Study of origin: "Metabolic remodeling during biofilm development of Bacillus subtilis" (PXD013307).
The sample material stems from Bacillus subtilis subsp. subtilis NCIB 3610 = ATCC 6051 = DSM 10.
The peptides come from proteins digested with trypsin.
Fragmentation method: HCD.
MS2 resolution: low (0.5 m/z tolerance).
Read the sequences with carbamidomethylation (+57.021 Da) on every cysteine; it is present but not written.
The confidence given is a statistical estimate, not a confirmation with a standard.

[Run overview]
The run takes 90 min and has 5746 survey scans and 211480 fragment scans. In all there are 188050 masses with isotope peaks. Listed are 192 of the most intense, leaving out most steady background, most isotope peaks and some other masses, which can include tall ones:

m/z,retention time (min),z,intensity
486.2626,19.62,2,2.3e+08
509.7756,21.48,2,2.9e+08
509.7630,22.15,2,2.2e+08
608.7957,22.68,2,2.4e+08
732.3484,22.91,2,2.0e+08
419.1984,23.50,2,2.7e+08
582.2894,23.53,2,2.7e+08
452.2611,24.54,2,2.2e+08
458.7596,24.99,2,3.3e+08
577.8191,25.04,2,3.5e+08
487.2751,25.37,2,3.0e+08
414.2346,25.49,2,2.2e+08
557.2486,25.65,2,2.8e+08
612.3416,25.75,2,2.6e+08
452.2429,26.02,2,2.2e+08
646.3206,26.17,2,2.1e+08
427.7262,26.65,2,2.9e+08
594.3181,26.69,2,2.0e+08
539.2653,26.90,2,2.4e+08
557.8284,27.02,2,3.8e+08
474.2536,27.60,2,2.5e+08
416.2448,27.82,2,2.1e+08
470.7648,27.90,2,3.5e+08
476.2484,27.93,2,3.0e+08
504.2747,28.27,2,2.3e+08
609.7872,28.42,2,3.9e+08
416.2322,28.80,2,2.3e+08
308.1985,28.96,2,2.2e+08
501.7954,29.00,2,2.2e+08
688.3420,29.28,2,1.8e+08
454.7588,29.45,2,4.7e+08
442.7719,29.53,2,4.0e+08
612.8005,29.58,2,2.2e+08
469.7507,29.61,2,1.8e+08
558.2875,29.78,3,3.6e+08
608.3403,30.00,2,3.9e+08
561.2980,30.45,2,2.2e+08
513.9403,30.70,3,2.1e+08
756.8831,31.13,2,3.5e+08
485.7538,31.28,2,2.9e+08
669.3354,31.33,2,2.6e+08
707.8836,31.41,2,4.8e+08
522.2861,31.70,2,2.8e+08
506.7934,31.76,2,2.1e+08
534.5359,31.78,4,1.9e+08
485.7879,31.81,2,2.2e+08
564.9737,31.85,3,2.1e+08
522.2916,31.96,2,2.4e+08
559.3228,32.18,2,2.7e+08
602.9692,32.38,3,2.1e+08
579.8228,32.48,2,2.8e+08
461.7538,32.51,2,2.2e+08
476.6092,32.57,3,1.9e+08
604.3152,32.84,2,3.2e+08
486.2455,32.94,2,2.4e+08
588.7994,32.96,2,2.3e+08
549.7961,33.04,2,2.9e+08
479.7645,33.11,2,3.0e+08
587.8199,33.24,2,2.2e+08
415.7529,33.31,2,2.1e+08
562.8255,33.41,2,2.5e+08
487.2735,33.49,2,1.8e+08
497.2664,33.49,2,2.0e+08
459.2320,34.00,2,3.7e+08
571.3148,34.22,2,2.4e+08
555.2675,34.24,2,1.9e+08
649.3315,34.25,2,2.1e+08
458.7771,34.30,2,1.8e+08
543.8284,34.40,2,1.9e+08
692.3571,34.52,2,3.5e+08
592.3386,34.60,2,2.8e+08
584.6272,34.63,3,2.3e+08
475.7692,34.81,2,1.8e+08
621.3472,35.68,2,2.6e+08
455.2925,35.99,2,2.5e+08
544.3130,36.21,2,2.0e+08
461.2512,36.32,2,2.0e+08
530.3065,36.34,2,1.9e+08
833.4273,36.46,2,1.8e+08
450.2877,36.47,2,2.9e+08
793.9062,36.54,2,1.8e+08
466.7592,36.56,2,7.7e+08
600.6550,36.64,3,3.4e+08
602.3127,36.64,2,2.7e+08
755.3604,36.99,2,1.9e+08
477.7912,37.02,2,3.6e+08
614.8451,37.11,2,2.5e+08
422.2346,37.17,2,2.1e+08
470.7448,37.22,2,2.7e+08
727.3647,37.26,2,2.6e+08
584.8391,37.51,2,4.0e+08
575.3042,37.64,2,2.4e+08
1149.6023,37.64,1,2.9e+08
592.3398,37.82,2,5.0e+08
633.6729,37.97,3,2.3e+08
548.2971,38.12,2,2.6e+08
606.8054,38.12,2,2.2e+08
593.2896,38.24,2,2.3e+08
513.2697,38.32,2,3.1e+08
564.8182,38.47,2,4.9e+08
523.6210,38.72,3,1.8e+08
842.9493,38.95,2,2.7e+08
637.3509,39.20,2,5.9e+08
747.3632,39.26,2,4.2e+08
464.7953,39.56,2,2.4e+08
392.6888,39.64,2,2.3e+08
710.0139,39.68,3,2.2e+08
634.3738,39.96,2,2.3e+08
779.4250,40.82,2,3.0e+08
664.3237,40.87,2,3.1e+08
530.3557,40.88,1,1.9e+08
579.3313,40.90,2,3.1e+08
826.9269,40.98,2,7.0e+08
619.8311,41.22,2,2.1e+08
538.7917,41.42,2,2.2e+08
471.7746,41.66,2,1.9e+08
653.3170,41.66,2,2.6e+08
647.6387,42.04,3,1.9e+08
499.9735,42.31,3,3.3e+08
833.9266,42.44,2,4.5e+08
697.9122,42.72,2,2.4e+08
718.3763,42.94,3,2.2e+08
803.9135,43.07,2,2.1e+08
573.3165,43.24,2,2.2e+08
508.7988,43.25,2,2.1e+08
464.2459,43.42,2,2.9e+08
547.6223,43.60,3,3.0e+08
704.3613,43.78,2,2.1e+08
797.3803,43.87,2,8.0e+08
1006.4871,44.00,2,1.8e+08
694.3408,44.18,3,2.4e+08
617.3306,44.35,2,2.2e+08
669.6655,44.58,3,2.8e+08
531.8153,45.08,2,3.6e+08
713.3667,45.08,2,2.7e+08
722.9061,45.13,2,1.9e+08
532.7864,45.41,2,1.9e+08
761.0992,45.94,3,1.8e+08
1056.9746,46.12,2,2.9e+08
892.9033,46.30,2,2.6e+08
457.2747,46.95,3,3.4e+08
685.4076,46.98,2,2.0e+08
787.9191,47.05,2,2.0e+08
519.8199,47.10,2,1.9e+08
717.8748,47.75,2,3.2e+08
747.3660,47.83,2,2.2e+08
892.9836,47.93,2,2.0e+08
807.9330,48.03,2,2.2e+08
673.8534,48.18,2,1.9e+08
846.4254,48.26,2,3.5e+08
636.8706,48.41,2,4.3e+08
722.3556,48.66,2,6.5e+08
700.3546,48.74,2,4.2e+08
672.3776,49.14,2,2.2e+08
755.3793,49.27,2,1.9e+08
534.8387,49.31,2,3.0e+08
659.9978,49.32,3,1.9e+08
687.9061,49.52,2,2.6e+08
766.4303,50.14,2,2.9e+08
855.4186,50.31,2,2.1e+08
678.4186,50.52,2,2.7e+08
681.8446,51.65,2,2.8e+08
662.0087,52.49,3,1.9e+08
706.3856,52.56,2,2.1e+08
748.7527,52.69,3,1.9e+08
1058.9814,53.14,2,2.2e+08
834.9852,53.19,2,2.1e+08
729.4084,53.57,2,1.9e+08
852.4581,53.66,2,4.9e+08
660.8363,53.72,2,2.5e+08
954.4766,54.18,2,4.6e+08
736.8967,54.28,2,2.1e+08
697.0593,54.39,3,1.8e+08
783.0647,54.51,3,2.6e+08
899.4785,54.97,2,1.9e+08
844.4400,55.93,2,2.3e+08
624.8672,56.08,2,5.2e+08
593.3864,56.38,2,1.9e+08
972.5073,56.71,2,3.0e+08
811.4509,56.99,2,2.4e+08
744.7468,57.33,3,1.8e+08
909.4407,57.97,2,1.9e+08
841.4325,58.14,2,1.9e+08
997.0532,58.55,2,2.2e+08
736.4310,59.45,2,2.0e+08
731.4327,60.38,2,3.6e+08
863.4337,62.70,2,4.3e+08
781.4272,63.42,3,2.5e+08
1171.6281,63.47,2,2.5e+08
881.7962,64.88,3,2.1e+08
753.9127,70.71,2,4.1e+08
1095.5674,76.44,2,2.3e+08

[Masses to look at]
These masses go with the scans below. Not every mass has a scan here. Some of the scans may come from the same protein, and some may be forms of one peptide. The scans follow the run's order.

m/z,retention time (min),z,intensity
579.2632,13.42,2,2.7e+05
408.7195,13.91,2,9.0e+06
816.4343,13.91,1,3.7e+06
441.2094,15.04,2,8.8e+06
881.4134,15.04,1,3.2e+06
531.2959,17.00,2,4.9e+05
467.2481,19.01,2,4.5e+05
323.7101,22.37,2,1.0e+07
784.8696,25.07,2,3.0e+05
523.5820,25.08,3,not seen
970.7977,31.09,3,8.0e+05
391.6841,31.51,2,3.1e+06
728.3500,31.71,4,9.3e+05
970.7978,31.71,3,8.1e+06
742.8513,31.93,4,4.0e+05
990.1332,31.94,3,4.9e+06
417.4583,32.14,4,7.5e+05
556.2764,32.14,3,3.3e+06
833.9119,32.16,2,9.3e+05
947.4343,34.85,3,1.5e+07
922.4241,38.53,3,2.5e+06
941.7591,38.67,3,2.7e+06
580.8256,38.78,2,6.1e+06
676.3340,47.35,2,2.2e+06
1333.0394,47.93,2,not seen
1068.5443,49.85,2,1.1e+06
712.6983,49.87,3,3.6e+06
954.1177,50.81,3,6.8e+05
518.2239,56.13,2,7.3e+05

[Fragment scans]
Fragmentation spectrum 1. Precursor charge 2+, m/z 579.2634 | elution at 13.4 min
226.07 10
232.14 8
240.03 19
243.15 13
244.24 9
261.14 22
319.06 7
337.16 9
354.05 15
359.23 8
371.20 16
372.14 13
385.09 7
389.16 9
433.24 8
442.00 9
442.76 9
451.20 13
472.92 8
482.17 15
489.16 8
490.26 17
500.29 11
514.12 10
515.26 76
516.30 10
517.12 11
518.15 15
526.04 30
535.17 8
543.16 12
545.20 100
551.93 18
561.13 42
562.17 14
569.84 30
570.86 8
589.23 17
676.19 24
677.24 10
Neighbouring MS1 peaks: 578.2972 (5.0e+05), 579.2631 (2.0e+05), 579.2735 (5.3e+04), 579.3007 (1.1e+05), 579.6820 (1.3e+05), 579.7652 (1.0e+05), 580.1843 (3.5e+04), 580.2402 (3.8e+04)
Match: (pyro)-QQNQSAEQNK (confidence 99%)
Fragment matches: 240.03 (b2); 261.14 (y2); 354.05 (b3); 371.20 (y3-H2O); 389.16 (y3); 482.17 (b4); 518.15 (y4); 589.23 (y5); 676.19 (y6); 677.24 (y6+i)

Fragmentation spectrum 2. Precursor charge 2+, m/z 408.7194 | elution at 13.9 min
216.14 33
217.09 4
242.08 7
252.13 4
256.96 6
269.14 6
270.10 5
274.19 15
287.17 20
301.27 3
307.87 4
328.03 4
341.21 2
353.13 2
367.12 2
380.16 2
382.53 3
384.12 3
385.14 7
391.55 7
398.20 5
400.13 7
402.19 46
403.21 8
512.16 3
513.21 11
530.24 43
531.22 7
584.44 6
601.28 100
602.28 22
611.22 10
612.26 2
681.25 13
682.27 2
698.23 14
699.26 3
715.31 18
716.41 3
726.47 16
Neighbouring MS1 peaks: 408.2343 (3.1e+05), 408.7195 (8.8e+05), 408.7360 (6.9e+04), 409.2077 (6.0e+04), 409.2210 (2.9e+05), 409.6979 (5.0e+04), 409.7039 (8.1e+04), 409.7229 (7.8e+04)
Match: TNAQQVR (confidence 99%)
Fragment matches: 216.14 (b2); 269.14 (b3-H2O); 274.19 (y2); 287.17 (b3); 384.12 (y3-H2O); 385.14 (y3-NH3); 398.20 (b4-NH3); 402.19 (y3); 403.21 (y3+i); 513.21 (y4-NH3); 530.24 (y4); 531.22 (y4+i); 601.28 (y5); 602.28 (y5+i); 698.23 (y6-NH3); 699.26 (y6-NH3+i); 715.31 (y6); 716.41 (y6+i)

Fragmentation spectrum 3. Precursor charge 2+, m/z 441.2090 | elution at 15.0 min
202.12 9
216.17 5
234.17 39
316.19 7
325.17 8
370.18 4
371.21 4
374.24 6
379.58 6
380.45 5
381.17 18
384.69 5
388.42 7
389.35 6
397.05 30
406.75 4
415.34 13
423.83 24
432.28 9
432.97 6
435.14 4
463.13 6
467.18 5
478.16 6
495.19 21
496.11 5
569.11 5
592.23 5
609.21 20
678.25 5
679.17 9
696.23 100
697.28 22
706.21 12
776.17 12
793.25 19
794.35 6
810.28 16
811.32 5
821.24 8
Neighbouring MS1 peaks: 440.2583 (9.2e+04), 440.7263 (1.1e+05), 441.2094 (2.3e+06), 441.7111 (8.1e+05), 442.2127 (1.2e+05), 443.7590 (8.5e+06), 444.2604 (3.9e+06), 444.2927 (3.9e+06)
Match: ANSNNFSK (confidence 99%)
Fragment matches: 234.17 (y2); 370.18 (b4-NH3); 381.17 (y3); 432.28 (precursor-H2O(2+)); 478.16 (y4-NH3); 495.19 (y4); 496.11 (y4+i); 592.23 (y5-NH3); 609.21 (y5); 678.25 (y6-H2O); 679.17 (y6-NH3); 696.23 (y6); 697.28 (y6+i); 793.25 (y7-NH3); 794.35 (y7-NH3+i); 810.28 (y7); 811.32 (y7+i)

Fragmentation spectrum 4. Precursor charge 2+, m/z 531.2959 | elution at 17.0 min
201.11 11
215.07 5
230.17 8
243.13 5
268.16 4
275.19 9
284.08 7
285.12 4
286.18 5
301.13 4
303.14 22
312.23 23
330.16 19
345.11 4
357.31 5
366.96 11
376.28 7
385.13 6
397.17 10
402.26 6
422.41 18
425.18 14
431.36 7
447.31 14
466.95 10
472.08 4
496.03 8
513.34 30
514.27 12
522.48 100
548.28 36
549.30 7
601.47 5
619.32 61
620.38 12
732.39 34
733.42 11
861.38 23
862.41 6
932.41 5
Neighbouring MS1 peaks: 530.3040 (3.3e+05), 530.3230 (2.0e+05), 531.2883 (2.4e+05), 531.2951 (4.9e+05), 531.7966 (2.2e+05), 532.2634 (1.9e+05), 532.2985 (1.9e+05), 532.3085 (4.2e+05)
Match: EAELATATKK (confidence 99%)
Fragment matches: 201.11 (b2); 275.19 (y2); 312.23 (b3-H2O); 330.16 (b3); 366.96 (y7(2+)); 376.28 (y3); 422.41 (y8-H2O(2+)); 425.18 (b4-H2O); 431.36 (y8(2+)); 447.31 (y4); 466.95 (y9(2+)); 514.27 (b5); 522.48 (precursor-H2O(2+)); 548.28 (y5); 549.30 (y5+i); 601.47 (y6-H2O); 619.32 (y6); 620.38 (y6+i); 732.39 (y7); 733.42 (y7+i); 861.38 (y8); 862.41 (y8+i); 932.41 (y9)

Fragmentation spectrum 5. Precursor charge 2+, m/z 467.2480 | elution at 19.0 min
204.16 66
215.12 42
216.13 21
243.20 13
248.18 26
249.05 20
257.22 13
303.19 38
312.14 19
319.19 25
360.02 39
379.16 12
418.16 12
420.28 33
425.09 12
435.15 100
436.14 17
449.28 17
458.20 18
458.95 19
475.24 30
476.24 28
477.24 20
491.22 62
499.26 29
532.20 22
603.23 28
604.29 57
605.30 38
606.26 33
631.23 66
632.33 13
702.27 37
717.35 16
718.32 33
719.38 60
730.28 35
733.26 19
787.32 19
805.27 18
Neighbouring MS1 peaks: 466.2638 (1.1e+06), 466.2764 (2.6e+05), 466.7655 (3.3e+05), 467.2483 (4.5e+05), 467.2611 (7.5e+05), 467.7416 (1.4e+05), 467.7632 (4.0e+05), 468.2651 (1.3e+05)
Against scan 4, the neutral mass is about 128.10 Da lighter. Shifted by that mass: that scan's y3 to 248.18 (y2 here), y4 to 319.19 (y3 here), y5 to 420.28 (y4 here), y6 to 491.22 (y5 here), y7 to 604.29 (y6 here).
Match: EAELATATK (confidence 99%)
Fragment matches: 248.18 (y2); 312.14 (b3-H2O); 319.19 (y3); 420.28 (y4); 458.20 (precursor-H2O(2+)); 491.22 (y5); 604.29 (y6); 733.26 (y7); 787.32 (b8)

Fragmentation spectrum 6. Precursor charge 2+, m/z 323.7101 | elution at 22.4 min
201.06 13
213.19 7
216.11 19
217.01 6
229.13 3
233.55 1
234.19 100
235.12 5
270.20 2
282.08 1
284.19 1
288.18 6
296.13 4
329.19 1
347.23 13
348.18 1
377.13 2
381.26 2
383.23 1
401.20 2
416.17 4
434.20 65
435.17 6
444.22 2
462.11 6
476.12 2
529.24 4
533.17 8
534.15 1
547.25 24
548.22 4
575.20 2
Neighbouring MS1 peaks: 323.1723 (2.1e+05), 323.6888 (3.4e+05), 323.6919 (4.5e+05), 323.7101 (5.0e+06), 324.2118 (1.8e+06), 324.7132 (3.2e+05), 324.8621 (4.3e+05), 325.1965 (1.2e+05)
Match: none found

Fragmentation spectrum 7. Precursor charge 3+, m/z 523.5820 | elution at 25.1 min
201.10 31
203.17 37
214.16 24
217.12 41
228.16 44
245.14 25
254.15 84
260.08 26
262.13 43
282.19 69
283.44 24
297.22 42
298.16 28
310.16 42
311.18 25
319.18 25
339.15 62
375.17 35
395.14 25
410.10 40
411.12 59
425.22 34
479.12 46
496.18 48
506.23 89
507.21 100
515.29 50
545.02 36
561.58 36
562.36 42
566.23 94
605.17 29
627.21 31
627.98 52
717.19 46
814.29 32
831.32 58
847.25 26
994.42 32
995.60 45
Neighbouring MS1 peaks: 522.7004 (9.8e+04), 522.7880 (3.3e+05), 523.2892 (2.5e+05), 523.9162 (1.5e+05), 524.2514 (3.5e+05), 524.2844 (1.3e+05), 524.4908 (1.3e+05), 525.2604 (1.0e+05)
Match: SDIMKGEEISCTAK (confidence 99%)
Fragment matches: 203.17 (b2); 283.44 (y5(2+)); 319.18 (y3); 375.17 (y10(3+)); 479.12 (y4); 561.58 (y10(2+)); 566.23 (y5); 627.21 (y11(2+)); 994.42 (y9)

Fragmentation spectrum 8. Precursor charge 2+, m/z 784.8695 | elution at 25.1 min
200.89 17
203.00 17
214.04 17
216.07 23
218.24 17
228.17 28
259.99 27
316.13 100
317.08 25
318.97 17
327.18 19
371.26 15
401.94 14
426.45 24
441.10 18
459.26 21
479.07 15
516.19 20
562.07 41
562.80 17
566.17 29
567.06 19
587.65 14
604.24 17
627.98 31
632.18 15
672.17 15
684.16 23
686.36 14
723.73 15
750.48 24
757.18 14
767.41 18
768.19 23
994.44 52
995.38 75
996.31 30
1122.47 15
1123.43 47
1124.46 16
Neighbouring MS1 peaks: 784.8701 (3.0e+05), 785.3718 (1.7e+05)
Same neutral mass as scan 7, in a different charge state and at about the same time. The peaks in common include that scan's b2, y3, y4, y5, y9 and y10(2+).
Match: SDIMKGEEISCTAK (confidence 99%)
Fragment matches: 203.00 (b2); 218.24 (y2); 316.13 (b3); 318.97 (y3); 479.07 (y4); 562.07 (y10(2+)); 566.17 (y5); 604.24 (a6); 632.18 (b6); 684.16 (y12(2+)); 994.44 (y9); 1122.47 (y10)

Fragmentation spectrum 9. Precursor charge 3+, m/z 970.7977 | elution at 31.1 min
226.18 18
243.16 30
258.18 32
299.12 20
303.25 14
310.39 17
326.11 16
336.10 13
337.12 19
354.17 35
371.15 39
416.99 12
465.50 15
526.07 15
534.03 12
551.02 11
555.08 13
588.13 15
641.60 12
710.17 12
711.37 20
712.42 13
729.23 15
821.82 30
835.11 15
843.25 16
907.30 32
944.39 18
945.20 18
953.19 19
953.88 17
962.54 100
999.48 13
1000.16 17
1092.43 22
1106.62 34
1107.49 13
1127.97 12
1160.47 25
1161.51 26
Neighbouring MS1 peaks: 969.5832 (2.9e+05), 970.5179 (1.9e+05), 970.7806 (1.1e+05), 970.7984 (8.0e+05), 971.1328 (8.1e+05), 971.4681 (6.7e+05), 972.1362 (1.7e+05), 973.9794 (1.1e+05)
Match: QNQQSAAGQGQFGTEFASETNAQQVRK (confidence 90%)
Fragment matches: 243.16 (b2); 303.25 (y2); 354.17 (b3-NH3); 371.15 (b3); 710.17 (b7-H2O); 711.37 (y6-H2O or b7-NH3); 729.23 (y6); 843.25 (y7); 907.30 (y16(2+)); 944.39 (y8); 999.48 (y18(2+)); 1092.43 (y20(2+)); 1127.97 (y21(2+)); 1160.47 (y10)

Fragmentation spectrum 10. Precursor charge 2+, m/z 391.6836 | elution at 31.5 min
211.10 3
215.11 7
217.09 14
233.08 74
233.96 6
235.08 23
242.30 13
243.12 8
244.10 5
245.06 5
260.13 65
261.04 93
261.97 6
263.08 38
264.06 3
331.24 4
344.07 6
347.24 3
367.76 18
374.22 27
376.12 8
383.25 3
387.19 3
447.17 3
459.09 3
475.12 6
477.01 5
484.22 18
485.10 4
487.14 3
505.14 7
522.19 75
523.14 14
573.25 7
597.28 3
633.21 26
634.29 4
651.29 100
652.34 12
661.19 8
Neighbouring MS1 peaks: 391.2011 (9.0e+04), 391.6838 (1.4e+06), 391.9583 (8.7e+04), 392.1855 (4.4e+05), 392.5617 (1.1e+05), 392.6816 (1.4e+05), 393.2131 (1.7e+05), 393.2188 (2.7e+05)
Match: no reliable match

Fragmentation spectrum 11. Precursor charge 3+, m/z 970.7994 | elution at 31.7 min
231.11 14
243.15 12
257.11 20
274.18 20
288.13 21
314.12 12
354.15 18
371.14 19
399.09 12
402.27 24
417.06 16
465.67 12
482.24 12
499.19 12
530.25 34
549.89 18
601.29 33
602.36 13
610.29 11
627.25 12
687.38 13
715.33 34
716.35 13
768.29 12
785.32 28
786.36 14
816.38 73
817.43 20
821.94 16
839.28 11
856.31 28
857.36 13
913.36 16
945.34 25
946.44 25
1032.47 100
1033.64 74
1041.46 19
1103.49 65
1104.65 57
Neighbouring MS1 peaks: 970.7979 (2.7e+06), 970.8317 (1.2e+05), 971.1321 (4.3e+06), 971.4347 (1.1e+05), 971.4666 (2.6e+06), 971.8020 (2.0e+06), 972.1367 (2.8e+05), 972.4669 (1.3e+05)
Compared with scan 2, this peptide measures about 2093.95 Da heavier. Recurring here: scan 2's y2, y3, y4, y5 and y6.
Match: KQNQQSAAGQGQFGTEFASETNAQQVR (confidence 99%)
Fragment matches: 257.11 (b2); 274.18 (y2); 314.12 (b5(2+)); 354.15 (b3-NH3); 371.14 (b3); 402.27 (y3); 482.24 (b4-NH3); 499.19 (b4); 530.25 (y4); 549.89 (b11(2+)); 601.29 (y5); 602.36 (y5+i); 610.29 (b5-NH3); 627.25 (b5); 687.38 (b13(2+)); 715.33 (y6); 716.35 (y6+i); 768.29 (b7-NH3); 785.32 (b7); 786.36 (b7+i); 816.38 (y7); 817.43 (y7+i); 821.94 (b16-H2O(2+)); 839.28 (b8-NH3); 856.31 (b8); 857.36 (b8+i); 913.36 (b9); 945.34 (y8); 1032.47 (y9); 1033.64 (y9+i); 1041.46 (b10); 1103.49 (y10); 1104.65 (y10+i)

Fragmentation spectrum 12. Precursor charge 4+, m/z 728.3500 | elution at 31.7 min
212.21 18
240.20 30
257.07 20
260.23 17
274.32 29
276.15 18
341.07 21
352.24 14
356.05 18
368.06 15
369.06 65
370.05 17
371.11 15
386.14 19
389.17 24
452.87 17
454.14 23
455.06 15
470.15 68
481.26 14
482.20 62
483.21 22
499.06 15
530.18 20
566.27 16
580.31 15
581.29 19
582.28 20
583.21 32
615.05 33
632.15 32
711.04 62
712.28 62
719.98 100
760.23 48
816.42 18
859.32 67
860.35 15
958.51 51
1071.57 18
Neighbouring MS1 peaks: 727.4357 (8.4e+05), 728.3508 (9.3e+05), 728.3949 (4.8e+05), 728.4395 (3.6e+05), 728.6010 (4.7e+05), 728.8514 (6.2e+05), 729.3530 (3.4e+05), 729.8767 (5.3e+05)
The same neutral mass as scan 11, in a different charge state and at about the same time. Shared peaks include scan 11's b2, b4, y2, y4 and y7.
Match: KQNQQSAAGQGQFGTEFASETNAQQVR (confidence 60%)
Fragment matches: 257.07 (b2); 274.32 (y2); 481.26 (b4-H2O); 482.20 (b4-NH3); 483.21 (b4-NH3+i); 499.06 (b4); 530.18 (y4); 583.21 (y5-H2O); 816.42 (y7)

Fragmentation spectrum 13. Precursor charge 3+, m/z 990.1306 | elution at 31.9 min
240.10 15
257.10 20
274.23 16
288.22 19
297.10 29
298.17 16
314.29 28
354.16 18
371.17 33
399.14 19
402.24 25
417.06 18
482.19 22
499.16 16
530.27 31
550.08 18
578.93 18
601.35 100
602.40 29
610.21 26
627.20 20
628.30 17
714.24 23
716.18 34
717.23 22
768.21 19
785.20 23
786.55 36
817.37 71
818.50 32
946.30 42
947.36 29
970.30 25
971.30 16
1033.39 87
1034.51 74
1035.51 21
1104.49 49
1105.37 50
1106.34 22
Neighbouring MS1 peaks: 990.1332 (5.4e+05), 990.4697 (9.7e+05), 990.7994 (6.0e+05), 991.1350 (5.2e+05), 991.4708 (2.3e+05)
Match: KQNQQSAGQQGQFGTEFASETDAQQVR (confidence 99%)
Fragment matches: 240.10 (b2-NH3); 257.10 (b2); 274.23 (y2); 314.29 (b5(2+)); 354.16 (b3-NH3); 371.17 (b3); 402.24 (y3); 482.19 (b4-NH3); 499.16 (b4); 530.27 (y4); 550.08 (b10(2+)); 601.35 (y5); 602.40 (y5+i); 610.21 (b5-NH3); 627.20 (b5); 714.24 (b6); 716.18 (y6); 768.21 (b7-NH3); 785.20 (b7); 817.37 (y7); 818.50 (y7+i); 946.30 (y8); 947.36 (y8+i); 970.30 (b9); 971.30 (b9+i); 1033.39 (y9); 1104.49 (y10)

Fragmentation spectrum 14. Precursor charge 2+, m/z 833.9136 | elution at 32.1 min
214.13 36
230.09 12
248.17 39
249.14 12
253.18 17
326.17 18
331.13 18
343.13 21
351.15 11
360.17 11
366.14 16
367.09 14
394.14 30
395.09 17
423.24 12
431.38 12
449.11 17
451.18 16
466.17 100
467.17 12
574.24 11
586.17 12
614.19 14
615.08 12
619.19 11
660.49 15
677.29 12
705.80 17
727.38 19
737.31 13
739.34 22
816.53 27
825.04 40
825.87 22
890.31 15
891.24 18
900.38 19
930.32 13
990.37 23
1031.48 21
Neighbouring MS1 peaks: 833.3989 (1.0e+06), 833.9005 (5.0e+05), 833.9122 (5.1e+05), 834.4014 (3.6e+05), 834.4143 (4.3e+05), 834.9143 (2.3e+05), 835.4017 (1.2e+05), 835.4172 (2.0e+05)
Match: GRHDGLMYYTIGQR (confidence 99%)
Fragment matches: 214.13 (b2); 343.13 (y3-NH3); 351.15 (b3); 360.17 (y3); 449.11 (b4-NH3); 466.17 (b4); 467.17 (b4+i); 574.24 (y5); 619.19 (b6-NH3); 727.38 (y12(2+)); 737.31 (y6); 825.04 (precursor-H2O(2+)); 900.38 (y7); 930.32 (b8); 1031.48 (y8)

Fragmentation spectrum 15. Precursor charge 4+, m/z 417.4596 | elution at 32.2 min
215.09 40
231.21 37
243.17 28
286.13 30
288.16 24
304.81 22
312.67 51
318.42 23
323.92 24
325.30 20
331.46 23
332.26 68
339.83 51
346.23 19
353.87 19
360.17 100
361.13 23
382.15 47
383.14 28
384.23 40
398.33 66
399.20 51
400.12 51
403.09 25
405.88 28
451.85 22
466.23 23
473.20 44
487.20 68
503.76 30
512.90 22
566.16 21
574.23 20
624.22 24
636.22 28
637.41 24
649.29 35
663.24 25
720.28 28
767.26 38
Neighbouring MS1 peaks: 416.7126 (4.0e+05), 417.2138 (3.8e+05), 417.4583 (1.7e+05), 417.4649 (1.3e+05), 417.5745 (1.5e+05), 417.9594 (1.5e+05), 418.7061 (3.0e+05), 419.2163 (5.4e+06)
The same neutral mass as scan 14, at another charge and at about the same time. Shared peaks include that scan's b4, y3 and y5.
Match: GRHDGLMYYTIGQR (confidence 90%)
Fragment matches: 286.13 (y2-NH3); 360.17 (y3); 361.13 (y3+i); 384.23 (b7(2+)); 466.23 (b4); 473.20 (y4); 574.23 (y5); 636.22 (b6); 720.28 (y6-NH3); 767.26 (b7)

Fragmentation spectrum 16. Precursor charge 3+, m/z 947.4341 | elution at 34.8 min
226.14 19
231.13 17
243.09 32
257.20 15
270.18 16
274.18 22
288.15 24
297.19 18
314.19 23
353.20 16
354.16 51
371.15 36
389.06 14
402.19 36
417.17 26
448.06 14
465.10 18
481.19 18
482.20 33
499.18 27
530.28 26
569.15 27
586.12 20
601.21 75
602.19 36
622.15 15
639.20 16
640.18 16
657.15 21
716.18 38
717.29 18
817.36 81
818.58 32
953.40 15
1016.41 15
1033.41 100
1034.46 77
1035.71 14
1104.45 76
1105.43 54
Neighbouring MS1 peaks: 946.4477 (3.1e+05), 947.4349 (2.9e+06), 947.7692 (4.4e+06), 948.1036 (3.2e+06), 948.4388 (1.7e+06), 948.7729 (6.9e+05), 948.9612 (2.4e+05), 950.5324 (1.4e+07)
Against scan 13, this peptide measures about 128.09 Da lighter. Recurring here: scan 13's y2, y3, y4, y5, y6, y7, y9 and y10. Shifted by that mass: that scan's b3 to 243.09 (b2 here), b4 to 371.15 (b3 here), b5 to 499.18 (b4 here), b6 to 586.12 (b5 here), b7 to 657.15 (b6 here).
Match: QNQQSAGQQGQFGTEFASETDAQQVR (confidence 99%)
Fragment matches: 243.09 (b2); 274.18 (y2); 353.20 (b3-H2O); 371.15 (b3); 402.19 (y3); 481.19 (b4-H2O); 499.18 (b4); 530.28 (y4); 569.15 (b5-NH3); 586.12 (b5); 601.21 (y5); 602.19 (y5+i); 639.20 (b6-H2O); 657.15 (b6); 716.18 (y6); 717.29 (y6+i); 817.36 (y7); 953.40 (b9-NH3); 1016.41 (y9-NH3); 1033.41 (y9); 1034.46 (y9+i); 1104.45 (y10); 1105.43 (y10+i)

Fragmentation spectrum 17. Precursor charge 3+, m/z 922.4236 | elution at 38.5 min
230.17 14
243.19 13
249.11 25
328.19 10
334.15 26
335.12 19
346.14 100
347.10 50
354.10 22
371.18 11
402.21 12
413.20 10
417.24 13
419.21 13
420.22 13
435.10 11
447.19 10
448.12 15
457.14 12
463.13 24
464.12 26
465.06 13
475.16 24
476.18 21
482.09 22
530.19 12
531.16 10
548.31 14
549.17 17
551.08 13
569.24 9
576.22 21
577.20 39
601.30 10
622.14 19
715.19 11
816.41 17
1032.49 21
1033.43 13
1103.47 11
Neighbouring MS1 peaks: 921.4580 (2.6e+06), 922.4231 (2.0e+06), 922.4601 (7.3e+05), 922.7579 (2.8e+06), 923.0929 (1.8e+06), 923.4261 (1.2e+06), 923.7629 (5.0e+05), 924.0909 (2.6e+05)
Against scan 11, this peptide measures about 145.13 Da lighter. Recurring here: that scan's y3, y4, y5, y6, y7, y9 and y10. Moved by the same mass: that scan's b4 to 354.10 (b3 here), b5 to 482.09 (b4 here).
Match: (pyro)-QNQQSAAGQGQFGTEFASETNAQQVR (confidence 90%)
Fragment matches: 354.10 (b3); 402.21 (y3); 464.12 (b4-H2O); 482.09 (b4); 530.19 (y4); 569.24 (b5); 601.30 (y5); 622.14 (b6-H2O); 715.19 (y6); 816.41 (y7); 1032.49 (y9); 1033.43 (y9+i); 1103.47 (y10)

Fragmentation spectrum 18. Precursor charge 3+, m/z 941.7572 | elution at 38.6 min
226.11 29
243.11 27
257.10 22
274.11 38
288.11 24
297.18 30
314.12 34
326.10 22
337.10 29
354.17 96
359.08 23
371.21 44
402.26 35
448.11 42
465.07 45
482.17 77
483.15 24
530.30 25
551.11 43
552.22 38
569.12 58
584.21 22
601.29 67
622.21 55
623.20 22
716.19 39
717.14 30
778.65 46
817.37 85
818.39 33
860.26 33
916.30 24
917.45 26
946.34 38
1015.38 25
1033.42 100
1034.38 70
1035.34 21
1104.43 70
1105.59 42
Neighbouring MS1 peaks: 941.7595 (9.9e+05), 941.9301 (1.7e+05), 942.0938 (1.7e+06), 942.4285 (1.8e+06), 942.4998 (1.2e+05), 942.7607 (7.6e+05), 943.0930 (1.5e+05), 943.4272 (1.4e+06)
Against scan 16, this peptide measures about 17.03 Da lighter. Recurring here: scan 16's y2, y3, y4, y5, y6, y7, y9 and y10. Moved by the same mass: that scan's b2 to 226.11, b3 to 354.17, b4 to 482.17, b5 to 569.12.
Match: (pyro)-QNQQSAGQQGQFGTEFASETDAQQVR (confidence 99%)
Fragment matches: 226.11 (b2); 257.10 (y2-NH3); 274.11 (y2); 326.10 (a3); 337.10 (b3-NH3); 354.17 (b3); 359.08 (y6(2+)); 402.26 (y3); 465.07 (b4-NH3); 482.17 (b4); 483.15 (b4+i); 530.30 (y4); 551.11 (b5-H2O); 569.12 (b5); 584.21 (y5-NH3); 601.29 (y5); 622.21 (b6-H2O); 716.19 (y6); 817.37 (y7); 818.39 (y7+i); 860.26 (b16(2+)); 946.34 (y8); 1015.38 (y9-H2O); 1033.42 (y9); 1034.38 (y9+i); 1104.43 (y10); 1105.59 (y10+i)

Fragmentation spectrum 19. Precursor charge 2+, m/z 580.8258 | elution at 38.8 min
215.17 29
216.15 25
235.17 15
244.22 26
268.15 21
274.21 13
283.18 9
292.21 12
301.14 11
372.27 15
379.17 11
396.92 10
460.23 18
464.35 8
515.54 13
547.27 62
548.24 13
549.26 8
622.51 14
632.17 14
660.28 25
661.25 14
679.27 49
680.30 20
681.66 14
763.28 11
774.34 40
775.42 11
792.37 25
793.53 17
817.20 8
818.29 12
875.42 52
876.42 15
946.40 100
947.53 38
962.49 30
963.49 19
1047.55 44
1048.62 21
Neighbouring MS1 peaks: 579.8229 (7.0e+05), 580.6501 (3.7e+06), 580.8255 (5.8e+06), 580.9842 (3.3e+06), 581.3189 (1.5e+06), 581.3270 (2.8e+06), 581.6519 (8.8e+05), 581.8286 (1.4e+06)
Match: ITATNISWVR (confidence 99%)
Fragment matches: 215.17 (b2); 268.15 (b3-H2O); 274.21 (y2); 460.23 (y3); 547.27 (y4); 548.24 (y4+i); 660.28 (y5); 661.25 (y5+i); 774.34 (y6); 775.42 (y6+i); 875.42 (y7); 876.42 (y7+i); 946.40 (y8); 947.53 (y8+i); 1047.55 (y9); 1048.62 (y9+i)

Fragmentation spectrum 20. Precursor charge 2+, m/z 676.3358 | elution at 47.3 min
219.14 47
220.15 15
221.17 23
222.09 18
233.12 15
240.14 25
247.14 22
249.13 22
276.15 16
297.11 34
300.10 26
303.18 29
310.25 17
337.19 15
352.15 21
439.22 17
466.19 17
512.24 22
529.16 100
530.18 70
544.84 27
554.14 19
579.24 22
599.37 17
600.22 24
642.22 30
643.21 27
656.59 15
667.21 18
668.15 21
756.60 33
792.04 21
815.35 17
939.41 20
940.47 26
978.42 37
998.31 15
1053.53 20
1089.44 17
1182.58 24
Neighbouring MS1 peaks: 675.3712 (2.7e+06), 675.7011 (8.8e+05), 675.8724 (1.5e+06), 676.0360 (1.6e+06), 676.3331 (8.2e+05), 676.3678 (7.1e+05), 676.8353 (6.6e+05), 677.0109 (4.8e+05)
Match: VFQYFLDEYK (confidence 55%)
Fragment matches: 219.14 (a2); 247.14 (b2); 310.25 (y2); 439.22 (y3); 554.14 (y4)

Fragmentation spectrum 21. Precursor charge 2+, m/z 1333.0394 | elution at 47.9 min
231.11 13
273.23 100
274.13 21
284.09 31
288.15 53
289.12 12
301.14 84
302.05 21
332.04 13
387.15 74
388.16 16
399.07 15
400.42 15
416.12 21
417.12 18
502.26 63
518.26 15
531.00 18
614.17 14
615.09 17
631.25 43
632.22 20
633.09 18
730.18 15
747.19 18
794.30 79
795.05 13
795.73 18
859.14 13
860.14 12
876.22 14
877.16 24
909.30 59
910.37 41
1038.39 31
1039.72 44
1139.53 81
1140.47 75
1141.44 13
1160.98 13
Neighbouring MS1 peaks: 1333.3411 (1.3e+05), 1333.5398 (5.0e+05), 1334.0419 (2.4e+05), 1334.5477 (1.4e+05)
Match: NWDDTDENGFCTATEDYEDVIR (confidence 99%)
Fragment matches: 284.09 (b2-NH3); 288.15 (y2); 301.14 (b2); 387.15 (y3); 399.07 (b3-NH3); 416.12 (b3); 502.26 (y4); 531.00 (b4); 614.17 (b5-H2O); 615.09 (b5-NH3); 631.25 (y5); 730.18 (b6-NH3); 747.19 (b6); 794.30 (y6); 859.14 (b7-NH3); 876.22 (b7); 909.30 (y7); 910.37 (y7+i); 1038.39 (y8); 1139.53 (y9)

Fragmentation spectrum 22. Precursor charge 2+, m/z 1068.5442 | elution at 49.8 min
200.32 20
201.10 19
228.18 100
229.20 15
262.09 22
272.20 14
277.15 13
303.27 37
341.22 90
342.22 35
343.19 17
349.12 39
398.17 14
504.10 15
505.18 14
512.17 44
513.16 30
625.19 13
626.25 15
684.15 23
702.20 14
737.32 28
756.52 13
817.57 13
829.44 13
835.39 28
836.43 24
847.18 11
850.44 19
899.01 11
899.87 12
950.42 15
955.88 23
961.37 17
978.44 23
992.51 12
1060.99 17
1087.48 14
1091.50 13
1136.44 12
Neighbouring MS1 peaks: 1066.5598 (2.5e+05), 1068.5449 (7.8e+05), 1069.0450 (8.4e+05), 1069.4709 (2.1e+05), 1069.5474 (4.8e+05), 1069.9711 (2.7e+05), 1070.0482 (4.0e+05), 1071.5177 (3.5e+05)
Match: NILYVDQGFHNPLLYSDK (confidence 90%)
Fragment matches: 228.18 (b2); 262.09 (y2); 341.22 (b3); 349.12 (y3); 504.10 (b4); 512.17 (y4); 625.19 (y5); 756.52 (b13(2+)); 829.44 (b7-NH3); 835.39 (y7)

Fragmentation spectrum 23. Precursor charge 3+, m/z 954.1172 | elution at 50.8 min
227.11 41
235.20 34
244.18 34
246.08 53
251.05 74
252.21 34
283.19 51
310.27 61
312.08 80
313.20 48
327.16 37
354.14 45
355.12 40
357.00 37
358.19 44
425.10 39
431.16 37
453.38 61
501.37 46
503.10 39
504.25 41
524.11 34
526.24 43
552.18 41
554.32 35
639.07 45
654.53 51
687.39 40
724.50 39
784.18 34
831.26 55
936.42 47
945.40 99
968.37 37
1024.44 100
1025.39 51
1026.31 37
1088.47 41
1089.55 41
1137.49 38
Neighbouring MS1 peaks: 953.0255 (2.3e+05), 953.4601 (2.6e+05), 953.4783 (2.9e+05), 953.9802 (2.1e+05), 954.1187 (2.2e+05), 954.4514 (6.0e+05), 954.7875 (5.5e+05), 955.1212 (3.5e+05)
Match: AVTPGQAVVFYDGEECLGGGTIDDVYK (confidence 90%)
Fragment matches: 244.18 (a3); 310.27 (y2); 524.11 (y4); 554.32 (b6); 639.07 (y5); 724.50 (b8); 1024.44 (y10); 1025.39 (y10+i); 1137.49 (y11)

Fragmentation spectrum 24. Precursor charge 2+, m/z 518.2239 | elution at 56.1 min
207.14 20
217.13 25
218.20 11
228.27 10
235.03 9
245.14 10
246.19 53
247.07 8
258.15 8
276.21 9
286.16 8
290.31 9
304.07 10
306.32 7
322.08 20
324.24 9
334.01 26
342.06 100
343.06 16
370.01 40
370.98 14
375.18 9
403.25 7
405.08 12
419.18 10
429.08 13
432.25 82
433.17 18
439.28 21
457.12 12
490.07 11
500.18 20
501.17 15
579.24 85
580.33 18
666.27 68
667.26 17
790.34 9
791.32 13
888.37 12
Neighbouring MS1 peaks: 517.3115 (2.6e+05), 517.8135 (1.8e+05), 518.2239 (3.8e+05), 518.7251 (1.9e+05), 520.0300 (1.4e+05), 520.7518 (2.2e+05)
Match: unassigned

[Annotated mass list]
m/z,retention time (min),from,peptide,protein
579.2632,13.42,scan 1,(pyro)-QQNQSAEQNK,sspE (or a close relative)
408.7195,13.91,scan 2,TNAQQVR,sspE (or a close relative)
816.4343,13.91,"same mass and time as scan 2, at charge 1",TNAQQVR,sspE (or a close relative)
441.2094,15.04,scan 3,ANSNNFSK,sspE
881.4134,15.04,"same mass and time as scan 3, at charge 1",ANSNNFSK,sspE
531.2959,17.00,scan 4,EAELATATKK,mnmA
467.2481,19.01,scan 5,EAELATATK,mnmA
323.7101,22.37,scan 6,unknown,-
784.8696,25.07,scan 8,SDIMKGEEISCTAK,mnmA
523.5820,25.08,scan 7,SDIMKGEEISCTAK,mnmA
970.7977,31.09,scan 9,QNQQSAAGQGQFGTEFASETNAQQVRK,sspE
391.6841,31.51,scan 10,unknown,-
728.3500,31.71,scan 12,KQNQQSAAGQGQFGTEFASETNAQQVR (uncertain),"sspE, if the peptide is right"
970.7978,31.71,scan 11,KQNQQSAAGQGQFGTEFASETNAQQVR,sspE
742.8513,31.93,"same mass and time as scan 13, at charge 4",KQNQQSAGQQGQFGTEFASETDAQQVR,sspE
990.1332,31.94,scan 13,KQNQQSAGQQGQFGTEFASETDAQQVR,sspE
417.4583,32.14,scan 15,GRHDGLMYYTIGQR,mnmA
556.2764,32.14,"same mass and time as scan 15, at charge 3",GRHDGLMYYTIGQR,mnmA
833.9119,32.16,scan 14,GRHDGLMYYTIGQR,mnmA
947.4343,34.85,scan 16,QNQQSAGQQGQFGTEFASETDAQQVR,sspE
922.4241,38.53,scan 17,(pyro)-QNQQSAAGQGQFGTEFASETNAQQVR,sspE
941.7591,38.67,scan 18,(pyro)-QNQQSAGQQGQFGTEFASETDAQQVR,sspE
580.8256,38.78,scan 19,ITATNISWVR,mnmA
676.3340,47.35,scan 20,VFQYFLDEYK (uncertain),"mnmA, if the peptide is right"
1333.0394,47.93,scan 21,NWDDTDENGFCTATEDYEDVIR,mnmA
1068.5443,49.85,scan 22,NILYVDQGFHNPLLYSDK,mnmA
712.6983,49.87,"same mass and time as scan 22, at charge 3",NILYVDQGFHNPLLYSDK,mnmA
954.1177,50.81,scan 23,AVTPGQAVVFYDGEECLGGGTIDDVYK,mnmA
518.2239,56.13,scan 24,unknown,-

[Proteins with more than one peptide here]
- Scans 1, 2, 3, 9, 11, 13, 16, 17 and 18: 8 peptides of Small, acid-soluble spore protein gamma-type (sspE, P07784). These scans cover residues 2-80 of its 84 residues. 2 of the peptides could also come from a close relative. Scan 12 may belong here too.
- Scans 4, 5, 7, 8, 14, 15, 19, 21, 22 and 23: 8 peptides of tRNA-specific 2-thiouridylase MnmA (mnmA, O35020). These scans cover residues 41-62, 185-194, 231-244, 266-307 and 337-363 of its 371 residues. Scan 20 may belong here too.